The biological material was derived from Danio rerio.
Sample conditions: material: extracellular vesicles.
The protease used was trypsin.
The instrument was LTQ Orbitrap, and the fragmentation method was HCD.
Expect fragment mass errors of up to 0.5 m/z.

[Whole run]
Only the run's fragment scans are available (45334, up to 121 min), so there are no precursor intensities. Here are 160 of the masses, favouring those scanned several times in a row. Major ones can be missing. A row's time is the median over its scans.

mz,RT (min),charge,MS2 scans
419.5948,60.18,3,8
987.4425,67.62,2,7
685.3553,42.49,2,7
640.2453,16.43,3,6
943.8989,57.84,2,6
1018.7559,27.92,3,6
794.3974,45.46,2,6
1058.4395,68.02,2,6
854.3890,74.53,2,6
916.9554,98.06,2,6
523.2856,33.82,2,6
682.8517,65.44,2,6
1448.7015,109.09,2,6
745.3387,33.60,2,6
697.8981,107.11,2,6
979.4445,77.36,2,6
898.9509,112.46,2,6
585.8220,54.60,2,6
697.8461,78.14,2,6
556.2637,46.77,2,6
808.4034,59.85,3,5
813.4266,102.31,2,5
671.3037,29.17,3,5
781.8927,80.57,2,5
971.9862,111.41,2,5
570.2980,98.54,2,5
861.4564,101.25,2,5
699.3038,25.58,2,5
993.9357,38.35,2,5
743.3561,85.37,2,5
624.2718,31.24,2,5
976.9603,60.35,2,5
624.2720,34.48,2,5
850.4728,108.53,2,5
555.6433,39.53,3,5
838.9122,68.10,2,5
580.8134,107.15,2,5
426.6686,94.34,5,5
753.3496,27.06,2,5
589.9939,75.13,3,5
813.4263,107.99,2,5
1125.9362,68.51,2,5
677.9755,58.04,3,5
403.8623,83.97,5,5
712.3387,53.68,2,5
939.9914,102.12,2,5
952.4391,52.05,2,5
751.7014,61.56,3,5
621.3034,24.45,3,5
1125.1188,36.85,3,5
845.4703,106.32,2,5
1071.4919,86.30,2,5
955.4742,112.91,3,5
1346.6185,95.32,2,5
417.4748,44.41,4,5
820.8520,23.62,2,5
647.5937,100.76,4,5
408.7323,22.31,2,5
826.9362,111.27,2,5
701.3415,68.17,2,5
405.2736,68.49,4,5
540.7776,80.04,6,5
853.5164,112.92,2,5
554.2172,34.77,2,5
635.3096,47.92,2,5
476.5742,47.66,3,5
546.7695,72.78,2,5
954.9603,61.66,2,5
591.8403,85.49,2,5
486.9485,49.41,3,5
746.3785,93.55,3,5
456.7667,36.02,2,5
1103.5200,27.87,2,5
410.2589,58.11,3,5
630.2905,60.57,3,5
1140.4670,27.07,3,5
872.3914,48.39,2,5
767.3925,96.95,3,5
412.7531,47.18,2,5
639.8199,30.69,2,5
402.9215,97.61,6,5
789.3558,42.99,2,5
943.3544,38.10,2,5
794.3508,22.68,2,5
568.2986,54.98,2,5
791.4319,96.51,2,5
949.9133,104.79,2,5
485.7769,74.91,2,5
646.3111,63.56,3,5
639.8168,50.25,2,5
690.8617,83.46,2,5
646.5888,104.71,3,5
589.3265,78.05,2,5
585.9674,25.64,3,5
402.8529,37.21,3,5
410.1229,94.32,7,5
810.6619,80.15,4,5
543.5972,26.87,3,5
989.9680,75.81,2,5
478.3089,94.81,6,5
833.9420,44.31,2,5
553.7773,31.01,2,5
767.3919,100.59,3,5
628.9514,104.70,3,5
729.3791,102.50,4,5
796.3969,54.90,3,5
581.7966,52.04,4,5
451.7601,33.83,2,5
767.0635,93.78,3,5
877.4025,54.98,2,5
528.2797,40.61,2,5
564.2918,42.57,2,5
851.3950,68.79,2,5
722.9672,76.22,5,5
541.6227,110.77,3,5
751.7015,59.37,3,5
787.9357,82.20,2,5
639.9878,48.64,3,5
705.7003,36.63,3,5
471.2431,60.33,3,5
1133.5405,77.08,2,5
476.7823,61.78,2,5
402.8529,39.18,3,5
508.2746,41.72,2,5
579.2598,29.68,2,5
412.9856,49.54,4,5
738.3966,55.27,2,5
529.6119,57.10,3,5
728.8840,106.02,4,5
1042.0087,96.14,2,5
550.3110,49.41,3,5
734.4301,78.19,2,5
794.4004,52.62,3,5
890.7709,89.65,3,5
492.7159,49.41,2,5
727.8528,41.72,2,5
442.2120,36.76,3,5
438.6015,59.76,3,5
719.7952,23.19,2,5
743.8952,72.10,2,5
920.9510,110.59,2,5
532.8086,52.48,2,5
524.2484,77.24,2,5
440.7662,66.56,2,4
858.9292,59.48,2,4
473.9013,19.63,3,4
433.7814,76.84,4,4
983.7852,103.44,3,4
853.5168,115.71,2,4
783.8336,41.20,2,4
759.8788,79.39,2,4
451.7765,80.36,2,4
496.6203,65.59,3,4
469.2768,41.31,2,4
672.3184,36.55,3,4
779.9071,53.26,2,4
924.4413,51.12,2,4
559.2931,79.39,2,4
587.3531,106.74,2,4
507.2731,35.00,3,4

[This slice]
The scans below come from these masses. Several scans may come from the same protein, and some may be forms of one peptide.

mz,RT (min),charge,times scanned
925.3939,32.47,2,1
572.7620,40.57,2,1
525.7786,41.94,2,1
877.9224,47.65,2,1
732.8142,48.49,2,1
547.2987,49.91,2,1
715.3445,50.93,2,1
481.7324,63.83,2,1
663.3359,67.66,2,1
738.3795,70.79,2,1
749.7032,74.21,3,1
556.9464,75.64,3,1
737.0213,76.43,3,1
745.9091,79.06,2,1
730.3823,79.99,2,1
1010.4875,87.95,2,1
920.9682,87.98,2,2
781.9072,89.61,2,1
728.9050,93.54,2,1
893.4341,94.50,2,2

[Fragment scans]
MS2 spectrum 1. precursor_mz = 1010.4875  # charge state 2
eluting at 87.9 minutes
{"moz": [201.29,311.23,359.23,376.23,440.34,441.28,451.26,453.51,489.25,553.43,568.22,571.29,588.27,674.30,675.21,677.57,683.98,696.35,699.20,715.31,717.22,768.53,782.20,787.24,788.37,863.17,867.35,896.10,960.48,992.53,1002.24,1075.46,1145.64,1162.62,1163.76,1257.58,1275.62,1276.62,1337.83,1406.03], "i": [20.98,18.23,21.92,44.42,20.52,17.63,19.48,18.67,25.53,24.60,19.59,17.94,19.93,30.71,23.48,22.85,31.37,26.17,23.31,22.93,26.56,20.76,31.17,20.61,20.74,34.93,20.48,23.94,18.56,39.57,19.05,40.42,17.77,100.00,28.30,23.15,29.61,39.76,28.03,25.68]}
Putative peptide: FYTGFEISDQTGNALTQK
Est. probability: 90%
Source protein: RNA helicase aquarius isoform X1 (aqr, A0AC58HMG0)
Explained peaks:
y3	376.23
y4	489.25
y6	674.30
y9	960.48
y10	1075.46
y11	1162.62
y12	1275.62
b2	311.23
y3-NH3	359.23
y12-H2O	1257.58
b4-H2O	451.26
a5	588.27
a6	717.22
y11 isotope	1163.76

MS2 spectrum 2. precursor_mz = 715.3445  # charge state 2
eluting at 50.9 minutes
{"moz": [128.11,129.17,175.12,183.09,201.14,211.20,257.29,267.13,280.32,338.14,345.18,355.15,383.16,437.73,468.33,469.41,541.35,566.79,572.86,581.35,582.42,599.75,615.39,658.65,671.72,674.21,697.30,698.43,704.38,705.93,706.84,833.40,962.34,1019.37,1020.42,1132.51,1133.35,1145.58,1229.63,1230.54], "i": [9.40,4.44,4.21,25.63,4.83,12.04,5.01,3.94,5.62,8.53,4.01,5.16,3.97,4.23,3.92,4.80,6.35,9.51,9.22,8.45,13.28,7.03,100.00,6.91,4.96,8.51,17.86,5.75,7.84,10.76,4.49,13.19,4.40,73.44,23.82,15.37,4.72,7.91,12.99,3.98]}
Putative peptide: LSPIGEEDEDVAR
Est. probability: 99%
Source protein: P-type phospholipid transporter (abca1b, E7F2Y6)
Explained peaks:
y1	175.12
y3	345.18
y6	704.38
y7	833.40
y8	962.34
y9	1019.37
y10	1132.51
y10++	566.79
y11	1229.63
y11++	615.39
b2	201.14
b5	468.33
b2-H2O	183.09
b3-H2O	280.32
a4	383.16
y9 isotope	1020.42
y10 isotope	1133.35
y11 isotope	1230.54

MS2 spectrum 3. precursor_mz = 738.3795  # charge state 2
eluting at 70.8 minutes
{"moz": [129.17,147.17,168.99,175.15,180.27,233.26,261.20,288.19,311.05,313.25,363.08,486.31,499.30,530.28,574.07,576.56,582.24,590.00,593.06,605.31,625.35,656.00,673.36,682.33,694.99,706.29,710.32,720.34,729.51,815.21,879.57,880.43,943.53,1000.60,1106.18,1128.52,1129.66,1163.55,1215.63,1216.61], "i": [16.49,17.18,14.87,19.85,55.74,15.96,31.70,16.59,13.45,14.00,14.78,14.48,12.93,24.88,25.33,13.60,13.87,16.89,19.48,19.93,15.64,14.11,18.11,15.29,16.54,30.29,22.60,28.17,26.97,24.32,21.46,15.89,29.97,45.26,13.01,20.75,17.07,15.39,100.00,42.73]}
Putative peptide: IM[Oxidation]SGAGQGDILELR
Est. probability: 99%
Source protein: P-type phospholipid transporter (abca1b, E7F2Y6)
Explained peaks:
y1	175.15
y2	288.19
y4	530.28
y8	943.53
y9	1000.60
y11	1128.52
y12	1215.63
b2	261.20
y5-H2O	625.35
a2	233.26
b9-H2O or y7	815.21
parent-H2O++	729.51
y11 isotope	1129.66
y12 isotope	1216.61

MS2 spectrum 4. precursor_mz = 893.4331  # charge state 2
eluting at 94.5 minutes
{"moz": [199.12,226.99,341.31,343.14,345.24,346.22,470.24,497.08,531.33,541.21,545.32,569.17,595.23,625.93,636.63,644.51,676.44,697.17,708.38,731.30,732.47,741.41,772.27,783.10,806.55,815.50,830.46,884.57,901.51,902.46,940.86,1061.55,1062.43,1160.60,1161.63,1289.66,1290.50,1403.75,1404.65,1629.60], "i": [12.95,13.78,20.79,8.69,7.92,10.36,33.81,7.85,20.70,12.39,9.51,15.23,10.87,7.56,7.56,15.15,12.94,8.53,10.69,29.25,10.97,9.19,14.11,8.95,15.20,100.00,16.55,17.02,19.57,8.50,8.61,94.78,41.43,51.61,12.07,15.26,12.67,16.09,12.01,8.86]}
Putative peptide: GVPENEVC[Carbamidomethyl]AVAEWGIR
Est. probability: 99%
Source protein: P-type phospholipid transporter (abca1b, E7F2Y6)
Explained peaks:
y3	345.24
y4	531.33
y6	731.30
y7	830.46
y8	901.51
y9	1061.55
y10	1160.60
y11	1289.66
y12	1403.75
y14++	815.50
b5	497.08
y11-H2O++	636.63
y14-H2O++	806.55
b7-NH3	708.38
parent-H2O++	884.57
y6 isotope	732.47
y8 isotope	902.46
y9 isotope	1062.43
y10 isotope	1161.63
y11 isotope	1290.50
y12 isotope	1404.65

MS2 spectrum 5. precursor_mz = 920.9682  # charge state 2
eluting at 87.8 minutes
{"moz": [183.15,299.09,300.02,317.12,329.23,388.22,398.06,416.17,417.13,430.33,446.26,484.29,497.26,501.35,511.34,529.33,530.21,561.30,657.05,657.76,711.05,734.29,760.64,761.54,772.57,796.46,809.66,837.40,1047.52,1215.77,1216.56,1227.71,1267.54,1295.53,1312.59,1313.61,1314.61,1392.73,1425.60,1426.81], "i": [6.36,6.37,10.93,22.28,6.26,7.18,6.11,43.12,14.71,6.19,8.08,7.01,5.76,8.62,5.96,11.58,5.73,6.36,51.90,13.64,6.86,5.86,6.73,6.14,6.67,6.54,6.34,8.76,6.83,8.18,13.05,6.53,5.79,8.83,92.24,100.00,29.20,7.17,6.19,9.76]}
Putative peptide: STQVLPPAEEIDDAISR
Est. probability: 90%
Source protein: P-type phospholipid transporter (abca1b, E7F2Y6)
Explained peaks:
y4	446.26
y5	561.30
y9	1047.52
y11	1215.77
y12	1312.59
y12++	657.05
y13	1425.60
b3	317.12
b4	416.17
b5	529.33
y12-NH3	1295.53
b3-H2O	299.09
b3-NH3	300.02
b4-H2O	398.06
b5-H2O	511.34
a4	388.22
a5	501.35
b4 isotope	417.13

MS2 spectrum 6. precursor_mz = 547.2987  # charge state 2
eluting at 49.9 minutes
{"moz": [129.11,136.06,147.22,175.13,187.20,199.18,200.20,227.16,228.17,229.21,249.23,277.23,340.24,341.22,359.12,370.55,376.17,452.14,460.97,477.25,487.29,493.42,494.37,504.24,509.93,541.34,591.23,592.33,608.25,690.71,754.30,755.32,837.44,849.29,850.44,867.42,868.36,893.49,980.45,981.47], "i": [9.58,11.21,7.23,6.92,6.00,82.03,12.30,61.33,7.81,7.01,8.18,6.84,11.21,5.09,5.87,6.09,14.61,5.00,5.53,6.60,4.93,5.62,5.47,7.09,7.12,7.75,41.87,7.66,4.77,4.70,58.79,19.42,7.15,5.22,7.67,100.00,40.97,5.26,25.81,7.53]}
Putative peptide: ILLYSQNDK
Est. probability: 99%
Source protein: P-type phospholipid transporter (abca1b, E7F2Y6)
Explained peaks:
y1	147.22
y3	376.17
y4	504.24
y5	591.23
y6	754.30
y7	867.42
y8	980.45
b2	227.16
b3	340.24
y1-H2O	129.11
y3-NH3	359.12
y4-NH3	487.29
y7-NH3	850.44
a2	199.18
immonium Y	136.06
y5 isotope	592.33
y6 isotope	755.32
y7 isotope	868.36
y8 isotope	981.47

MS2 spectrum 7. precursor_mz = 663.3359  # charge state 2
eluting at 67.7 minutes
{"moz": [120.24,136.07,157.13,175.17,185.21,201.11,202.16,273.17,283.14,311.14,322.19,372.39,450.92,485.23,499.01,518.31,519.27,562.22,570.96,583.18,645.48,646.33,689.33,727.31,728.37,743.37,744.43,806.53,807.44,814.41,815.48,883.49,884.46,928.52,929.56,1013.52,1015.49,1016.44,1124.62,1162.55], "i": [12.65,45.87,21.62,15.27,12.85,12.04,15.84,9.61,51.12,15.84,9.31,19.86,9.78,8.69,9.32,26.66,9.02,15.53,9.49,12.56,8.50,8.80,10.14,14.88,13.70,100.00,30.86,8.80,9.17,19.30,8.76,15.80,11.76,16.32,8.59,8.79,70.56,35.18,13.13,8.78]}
Putative peptide: YFSNAPQPVFR
Est. probability: 99%
Source protein: RNA helicase aquarius isoform X1 (aqr, A0AC58HMG0)
Explained peaks:
y1	175.17
y2	322.19
y4	518.31
y5	646.33
y6	743.37
y6++	372.39
y7	814.41
y8	928.52
y9	1015.49
y10	1162.55
b2	311.14
b5	583.18
y1-H2O	157.13
a2	283.14
y4 isotope	519.27
y6 isotope	744.43
y7 isotope	815.48
y8 isotope	929.56
y9 isotope	1016.44

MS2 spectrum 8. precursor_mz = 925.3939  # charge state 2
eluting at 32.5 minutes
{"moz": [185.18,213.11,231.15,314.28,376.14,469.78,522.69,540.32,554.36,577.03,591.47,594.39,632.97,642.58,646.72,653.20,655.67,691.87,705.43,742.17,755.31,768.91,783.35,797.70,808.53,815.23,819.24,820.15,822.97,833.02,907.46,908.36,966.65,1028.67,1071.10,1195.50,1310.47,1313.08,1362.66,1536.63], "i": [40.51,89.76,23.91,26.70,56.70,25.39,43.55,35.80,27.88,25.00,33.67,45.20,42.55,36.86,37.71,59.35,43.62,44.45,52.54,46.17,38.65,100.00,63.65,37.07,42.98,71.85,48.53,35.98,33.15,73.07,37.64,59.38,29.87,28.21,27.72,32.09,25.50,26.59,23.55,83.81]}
Putative peptide: LVTPEDDEDDEESQTK
Est. probability: 90%
Source protein: Protein VAC14 homolog (vac14, Q66L58)
Explained peaks:
y3	376.14
y10	1195.50
y11	1310.47
y13	1536.63
y13++	768.91
b2	213.11
b3	314.28
b5	540.32
y2-NH3	231.15
a2	185.18
y14++ or y7-NH3	819.24

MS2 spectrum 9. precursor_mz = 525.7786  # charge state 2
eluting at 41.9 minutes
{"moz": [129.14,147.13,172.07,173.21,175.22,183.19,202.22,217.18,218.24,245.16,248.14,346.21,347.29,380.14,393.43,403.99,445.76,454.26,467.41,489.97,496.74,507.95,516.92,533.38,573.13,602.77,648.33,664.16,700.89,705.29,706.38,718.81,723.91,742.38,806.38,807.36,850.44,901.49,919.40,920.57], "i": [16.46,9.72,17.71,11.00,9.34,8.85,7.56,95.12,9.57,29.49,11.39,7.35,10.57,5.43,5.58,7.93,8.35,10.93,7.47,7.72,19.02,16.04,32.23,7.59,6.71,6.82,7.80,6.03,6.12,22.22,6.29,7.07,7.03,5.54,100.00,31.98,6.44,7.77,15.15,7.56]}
Putative peptide: MLTGDSVVTK
Est. probability: 99%
Source protein: P-type phospholipid transporter (abca1b, E7F2Y6)
Explained peaks:
y1	147.13
y2	248.14
y3	347.29
y5	533.38
y6	648.33
y7	705.29
y8	806.38
y9	919.40
b2	245.16
b3	346.21
y1-H2O	129.14
y9-H2O	901.49
a2	217.18
parent-H2O++	516.92
y7 isotope	706.38
y8 isotope	807.36
y9 isotope	920.57

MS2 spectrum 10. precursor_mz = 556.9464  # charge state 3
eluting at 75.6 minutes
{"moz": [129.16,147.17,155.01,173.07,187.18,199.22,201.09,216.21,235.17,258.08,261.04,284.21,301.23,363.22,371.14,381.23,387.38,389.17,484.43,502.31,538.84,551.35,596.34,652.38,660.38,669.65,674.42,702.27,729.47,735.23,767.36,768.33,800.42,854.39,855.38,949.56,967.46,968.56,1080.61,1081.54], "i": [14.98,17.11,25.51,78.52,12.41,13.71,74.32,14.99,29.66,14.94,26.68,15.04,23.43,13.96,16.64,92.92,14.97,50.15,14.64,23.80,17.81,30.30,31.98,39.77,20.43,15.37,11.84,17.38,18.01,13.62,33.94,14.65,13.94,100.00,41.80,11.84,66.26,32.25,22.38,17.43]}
Putative peptide: AEMEQILSDTGLPHK
Est. probability: 99%
Source protein: P-type phospholipid transporter (abca1b, E7F2Y6)
Explained peaks:
y1	147.17
y2	284.21
y3	381.23
y5	551.35
y6	652.38
y7	767.36
y8	854.39
y9	967.46
y9++	484.43
y10	1080.61
y12++	669.65
y13++	735.23
b2	201.09
b6	702.27
y1-H2O	129.16
y3-H2O	363.22
y12-H2O++	660.38
a2	173.07
y7 isotope	768.33
y8 isotope	855.38
y9 isotope	968.56
y10 isotope	1081.54

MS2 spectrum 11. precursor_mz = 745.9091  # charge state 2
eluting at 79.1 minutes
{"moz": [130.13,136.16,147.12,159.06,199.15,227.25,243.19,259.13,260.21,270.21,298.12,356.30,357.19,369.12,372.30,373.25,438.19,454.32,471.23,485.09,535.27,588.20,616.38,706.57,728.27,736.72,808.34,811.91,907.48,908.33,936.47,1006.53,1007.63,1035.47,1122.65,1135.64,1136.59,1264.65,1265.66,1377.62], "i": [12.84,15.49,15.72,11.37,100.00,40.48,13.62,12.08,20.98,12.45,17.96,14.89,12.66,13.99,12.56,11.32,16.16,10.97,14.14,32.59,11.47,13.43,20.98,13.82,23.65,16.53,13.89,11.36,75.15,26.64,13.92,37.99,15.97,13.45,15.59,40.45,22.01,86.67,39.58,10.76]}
Putative peptide: IIEEVYQNEILK
Est. probability: 99%
Source protein: RNA helicase aquarius isoform X1 (aqr, A0AC58HMG0)
Explained peaks:
y1	147.12
y2	260.21
y3	373.25
y5	616.38
y7	907.48
y7++	454.32
y8	1006.53
y9	1135.64
y10	1264.65
y11	1377.62
b2	227.25
b4	485.09
y1-NH3	130.13
y2-NH3	243.19
a2	199.15
b3 or y3-NH3	356.30
parent-H2O++	736.72
immonium Y	136.16
y7 isotope	908.33
y8 isotope	1007.63
y9 isotope	1136.59
y10 isotope	1265.66

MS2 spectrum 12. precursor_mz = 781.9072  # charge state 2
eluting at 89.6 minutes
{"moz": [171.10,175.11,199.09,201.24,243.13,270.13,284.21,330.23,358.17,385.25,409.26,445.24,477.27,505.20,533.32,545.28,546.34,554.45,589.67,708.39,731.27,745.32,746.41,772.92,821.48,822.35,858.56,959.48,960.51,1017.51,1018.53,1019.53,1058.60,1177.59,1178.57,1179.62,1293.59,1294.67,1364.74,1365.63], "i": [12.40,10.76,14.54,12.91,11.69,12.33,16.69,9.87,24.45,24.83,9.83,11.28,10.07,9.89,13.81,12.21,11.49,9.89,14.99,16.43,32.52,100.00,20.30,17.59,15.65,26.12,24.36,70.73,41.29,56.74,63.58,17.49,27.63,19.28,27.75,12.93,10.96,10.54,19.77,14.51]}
Putative peptide: LEDFVTIPDTSVAR
Est. probability: 99%
Source protein: P-type phospholipid transporter (abca1b, E7F2Y6)
Explained peaks:
y1	175.11
y5	533.32
y7	745.32
y8	858.56
y9	959.48
y10	1058.60
b2	243.13
b3	358.17
b4	505.20
a3	330.23
a4	477.27
parent-H2O++	772.92
y7 isotope	746.41
y9 isotope	960.51

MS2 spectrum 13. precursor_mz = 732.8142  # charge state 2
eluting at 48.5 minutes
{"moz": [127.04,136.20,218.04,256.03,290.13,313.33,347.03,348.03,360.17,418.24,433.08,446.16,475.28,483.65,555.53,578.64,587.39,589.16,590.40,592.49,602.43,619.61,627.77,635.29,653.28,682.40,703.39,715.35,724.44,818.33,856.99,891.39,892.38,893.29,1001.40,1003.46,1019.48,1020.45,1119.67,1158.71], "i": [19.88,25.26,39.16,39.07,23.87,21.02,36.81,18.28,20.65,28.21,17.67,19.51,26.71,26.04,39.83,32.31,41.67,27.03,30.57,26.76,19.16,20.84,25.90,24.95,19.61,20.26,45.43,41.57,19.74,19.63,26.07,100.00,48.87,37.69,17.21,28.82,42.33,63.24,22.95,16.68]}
Putative peptide: GC[Carbamidomethyl]EVQGMLDDQGR
Est. probability: 99%
Source protein: RNA helicase aquarius isoform X1 (aqr, A0AC58HMG0)
Explained peaks:
y3	360.17
y4	475.28
y5	590.40
y6	703.39
y8	891.39
y9	1019.48
b2	218.04
b3	347.03
b4	446.16
y9-H2O	1001.40
a4	418.24
y8 isotope	892.38

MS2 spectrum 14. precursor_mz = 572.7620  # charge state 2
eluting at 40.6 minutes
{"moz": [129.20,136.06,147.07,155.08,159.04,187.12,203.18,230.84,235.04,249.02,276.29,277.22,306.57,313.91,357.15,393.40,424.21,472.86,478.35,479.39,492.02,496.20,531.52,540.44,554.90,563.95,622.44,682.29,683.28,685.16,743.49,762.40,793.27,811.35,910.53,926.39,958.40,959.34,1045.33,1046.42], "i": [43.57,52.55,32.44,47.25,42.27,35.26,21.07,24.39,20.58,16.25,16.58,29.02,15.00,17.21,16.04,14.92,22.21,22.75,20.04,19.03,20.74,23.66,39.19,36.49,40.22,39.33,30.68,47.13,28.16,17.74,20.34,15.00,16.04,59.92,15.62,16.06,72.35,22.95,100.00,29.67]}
Putative peptide: VSFEEEYNK
Est. probability: 99%
Source protein: Synaptogyrin-1a isoform X1 (syngr1a, A0A8M2BIW4)
Explained peaks:
y1	147.07
y3	424.21
y4++	277.22
y5	682.29
y6	811.35
y7	958.40
y8	1045.33
b2	187.12
y6-H2O	793.27
a2	159.04
parent-H2O++	563.95
immonium Y	136.06
y7 isotope	959.34
y8 isotope	1046.42

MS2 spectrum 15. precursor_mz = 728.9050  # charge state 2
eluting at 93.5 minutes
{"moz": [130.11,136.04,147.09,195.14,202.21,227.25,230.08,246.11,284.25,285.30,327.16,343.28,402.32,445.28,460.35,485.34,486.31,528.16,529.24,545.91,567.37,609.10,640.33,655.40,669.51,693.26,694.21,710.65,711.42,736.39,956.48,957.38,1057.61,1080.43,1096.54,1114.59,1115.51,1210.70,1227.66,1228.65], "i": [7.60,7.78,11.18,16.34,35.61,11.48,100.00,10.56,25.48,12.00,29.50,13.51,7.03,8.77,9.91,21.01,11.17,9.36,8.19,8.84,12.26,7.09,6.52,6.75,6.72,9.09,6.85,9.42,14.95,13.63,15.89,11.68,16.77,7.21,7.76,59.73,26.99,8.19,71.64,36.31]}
Putative peptide: TQLGTGYYLTLVK
Est. probability: 99%
Source protein: P-type phospholipid transporter (abca1b, E7F2Y6)
Explained peaks:
y1	147.09
y2	246.11
y4	460.35
y6	736.39
y8	956.48
y9	1057.61
y10	1114.59
y11	1227.66
b2	230.08
b3	343.28
y1-NH3	130.11
y10-H2O	1096.54
y11-NH3	1210.70
y12-H2O++	669.51
b10-H2O	1080.43
a2	202.21
immonium Y	136.04
y8 isotope	957.38
y10 isotope	1115.51
y11 isotope	1228.65

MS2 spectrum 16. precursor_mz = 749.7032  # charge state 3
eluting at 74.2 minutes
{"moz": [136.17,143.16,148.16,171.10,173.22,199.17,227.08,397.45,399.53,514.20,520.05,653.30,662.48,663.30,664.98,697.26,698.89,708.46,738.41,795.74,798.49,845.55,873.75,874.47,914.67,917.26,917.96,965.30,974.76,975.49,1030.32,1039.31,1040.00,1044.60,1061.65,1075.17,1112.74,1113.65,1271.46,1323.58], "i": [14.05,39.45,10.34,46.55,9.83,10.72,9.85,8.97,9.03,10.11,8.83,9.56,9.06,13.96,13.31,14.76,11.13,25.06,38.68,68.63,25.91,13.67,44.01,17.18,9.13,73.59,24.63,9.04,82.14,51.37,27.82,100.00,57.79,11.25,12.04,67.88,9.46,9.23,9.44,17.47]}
Putative peptide: VAEDSGVDTEMLSDGTLPVRR
Est. probability: 90%
Source protein: P-type phospholipid transporter (abca1b, E7F2Y6)
Explained peaks:
y7	798.49
y14++	795.74
y16++	873.75
y17++	917.26
y18++	974.76
y19++	1039.31
b2	171.10
b9	874.47
a2	143.16

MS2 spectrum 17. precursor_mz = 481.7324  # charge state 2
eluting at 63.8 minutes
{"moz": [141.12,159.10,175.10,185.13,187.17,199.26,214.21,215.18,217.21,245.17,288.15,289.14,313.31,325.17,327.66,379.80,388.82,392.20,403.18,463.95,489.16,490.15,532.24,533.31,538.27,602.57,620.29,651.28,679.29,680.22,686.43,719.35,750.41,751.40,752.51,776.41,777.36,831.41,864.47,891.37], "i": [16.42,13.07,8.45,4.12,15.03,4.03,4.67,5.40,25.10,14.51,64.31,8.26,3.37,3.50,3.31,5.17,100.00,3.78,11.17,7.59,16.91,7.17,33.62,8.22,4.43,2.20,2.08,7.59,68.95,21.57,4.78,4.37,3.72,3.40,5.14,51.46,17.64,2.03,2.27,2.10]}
Putative peptide: ADPFEDLR
Est. probability: 99%
Source protein: P-type phospholipid transporter (abca1b, E7F2Y6)
Explained peaks:
y1	175.10
y2	288.15
y3	403.18
y4	532.24
y5	679.29
y6	776.41
y6++	388.82
y7	891.37
b2	187.17
a2	159.10
y4 isotope	533.31
y5 isotope	680.22
y6 isotope	777.36

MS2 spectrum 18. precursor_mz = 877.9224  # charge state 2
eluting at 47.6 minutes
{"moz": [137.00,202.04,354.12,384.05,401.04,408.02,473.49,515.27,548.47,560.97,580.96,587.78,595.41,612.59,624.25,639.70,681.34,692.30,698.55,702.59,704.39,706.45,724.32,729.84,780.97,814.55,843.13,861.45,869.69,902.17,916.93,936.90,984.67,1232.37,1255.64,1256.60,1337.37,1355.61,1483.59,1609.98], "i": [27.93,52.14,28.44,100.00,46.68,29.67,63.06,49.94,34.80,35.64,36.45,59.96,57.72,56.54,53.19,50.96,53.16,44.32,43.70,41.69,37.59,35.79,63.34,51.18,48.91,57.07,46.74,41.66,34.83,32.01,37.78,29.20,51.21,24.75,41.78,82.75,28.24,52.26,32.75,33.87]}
Putative peptide: SNAGAVC[Carbamidomethyl]IEEEPTHLK
Est. probability: 90%
Source protein: P-type phospholipid transporter (abca1b, E7F2Y6)
Explained peaks:
y5	595.41
y6	724.32
y9++	548.47
y10	1255.64
b2	202.04
b5	401.04
y11-NH3	1337.37
b5-NH3	384.05
parent-NH3++	869.69

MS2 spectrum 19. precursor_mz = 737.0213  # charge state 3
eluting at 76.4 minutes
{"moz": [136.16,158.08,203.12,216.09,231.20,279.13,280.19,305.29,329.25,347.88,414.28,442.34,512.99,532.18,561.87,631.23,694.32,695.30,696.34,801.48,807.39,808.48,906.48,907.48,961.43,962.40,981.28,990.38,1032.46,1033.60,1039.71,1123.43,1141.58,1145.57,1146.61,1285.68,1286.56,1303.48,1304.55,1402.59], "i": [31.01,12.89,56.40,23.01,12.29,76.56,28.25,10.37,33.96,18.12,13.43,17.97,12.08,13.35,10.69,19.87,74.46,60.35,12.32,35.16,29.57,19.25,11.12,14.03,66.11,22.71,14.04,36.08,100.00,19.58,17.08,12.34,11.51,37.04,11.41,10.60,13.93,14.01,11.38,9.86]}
Putative peptide: MVEDQGHEITYVLPYESAK
Est. probability: 90%
Source protein: P-type phospholipid transporter (abca1b, E7F2Y6)
Explained peaks:
y3	305.29
y6	694.32
y6++	347.88
y7	807.39
y8	906.48
y17++	990.38
y18++	1039.71
b2	231.20
b11	1303.48
b12	1402.59
b18++	1032.46
b10-NH3	1123.43
b10-H2O++	561.87
b11-NH3	1286.56
a2	203.12
immonium Y	136.16
y7 isotope	808.48
b11 isotope	1304.55

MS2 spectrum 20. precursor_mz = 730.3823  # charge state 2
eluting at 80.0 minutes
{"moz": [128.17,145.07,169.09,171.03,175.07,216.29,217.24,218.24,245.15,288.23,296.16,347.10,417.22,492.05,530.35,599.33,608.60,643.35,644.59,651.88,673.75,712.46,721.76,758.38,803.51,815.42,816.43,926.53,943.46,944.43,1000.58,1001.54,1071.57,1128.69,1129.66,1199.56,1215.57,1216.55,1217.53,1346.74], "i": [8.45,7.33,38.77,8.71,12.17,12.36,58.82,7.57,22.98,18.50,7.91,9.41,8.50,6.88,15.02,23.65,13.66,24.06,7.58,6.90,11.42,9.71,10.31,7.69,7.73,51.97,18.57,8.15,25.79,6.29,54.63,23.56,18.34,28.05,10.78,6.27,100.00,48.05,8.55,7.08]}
Compared with scan 3, the neutral mass is about 15.99 Da lighter. Shared peaks include that scan's y1, y2, y4, y8, y9, y11 and y12. Moved by the same mass: that scan's b2 to 245.15.
Putative peptide: IMSGAGQGDILELR
Est. probability: 99%
Source protein: P-type phospholipid transporter (abca1b, E7F2Y6)
Explained peaks:
y1	175.07
y2	288.23
y3	417.22
y4	530.35
y5	643.35
y6	758.38
y7	815.42
y8	943.46
y9	1000.58
y10	1071.57
y11	1128.69
y12	1215.57
y12++	608.60
y13	1346.74
y13++	673.75
b2	245.15
y8-NH3	926.53
y12-H2O++	599.33
a2	217.24
y7 isotope	816.43
y8 isotope	944.43
y9 isotope	1001.54
y11 isotope	1129.66
y12 isotope	1216.55

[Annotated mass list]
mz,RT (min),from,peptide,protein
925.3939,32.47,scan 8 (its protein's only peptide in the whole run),LVTPEDDEDDEESQTK,vac14 (rests on one peptide)
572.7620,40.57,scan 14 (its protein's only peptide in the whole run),VSFEEEYNK,syngr1a (rests on one peptide)
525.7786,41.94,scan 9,MLTGDSVVTK,abca1b
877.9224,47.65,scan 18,SNAGAVC[Carbamidomethyl]IEEEPTHLK,abca1b
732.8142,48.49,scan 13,GC[Carbamidomethyl]EVQGMLDDQGR,aqr
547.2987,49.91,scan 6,ILLYSQNDK,abca1b
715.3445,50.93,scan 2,LSPIGEEDEDVAR,abca1b
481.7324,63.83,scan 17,ADPFEDLR,abca1b
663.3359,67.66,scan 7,YFSNAPQPVFR,aqr
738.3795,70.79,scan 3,IM[Oxidation]SGAGQGDILELR,abca1b
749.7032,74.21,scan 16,VAEDSGVDTEMLSDGTLPVRR,abca1b
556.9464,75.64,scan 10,AEMEQILSDTGLPHK,abca1b
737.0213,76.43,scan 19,MVEDQGHEITYVLPYESAK,abca1b
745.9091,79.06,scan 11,IIEEVYQNEILK,aqr
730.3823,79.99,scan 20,IMSGAGQGDILELR,abca1b
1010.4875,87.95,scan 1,FYTGFEISDQTGNALTQK,aqr
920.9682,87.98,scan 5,STQVLPPAEEIDDAISR,abca1b
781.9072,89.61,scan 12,LEDFVTIPDTSVAR,abca1b
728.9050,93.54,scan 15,TQLGTGYYLTLVK,abca1b
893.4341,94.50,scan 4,GVPENEVC[Carbamidomethyl]AVAEWGIR,abca1b

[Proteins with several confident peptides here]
- Scans 1, 7, 11 and 13: 4 peptides of RNA helicase aquarius isoform X1 (aqr, A0AC58HMG0). These scans cover residues 48-59, 310-327, 597-609 and 975-985 of its 1547 residues.
- Scans 2, 3, 4, 5, 6, 9, 10, 12, 15, 16, 17, 18, 19 and 20: 13 peptides of P-type phospholipid transporter (abca1b, E7F2Y6). These scans cover residues 112-120, 200-213, 583-590, 884-899, 1013-1027, 1122-1134, 1211-1229, 1266-1286, 1559-1575, 1905-1917, 1922-1935, 1978-1987 and 2035-2050 of its 2282 residues.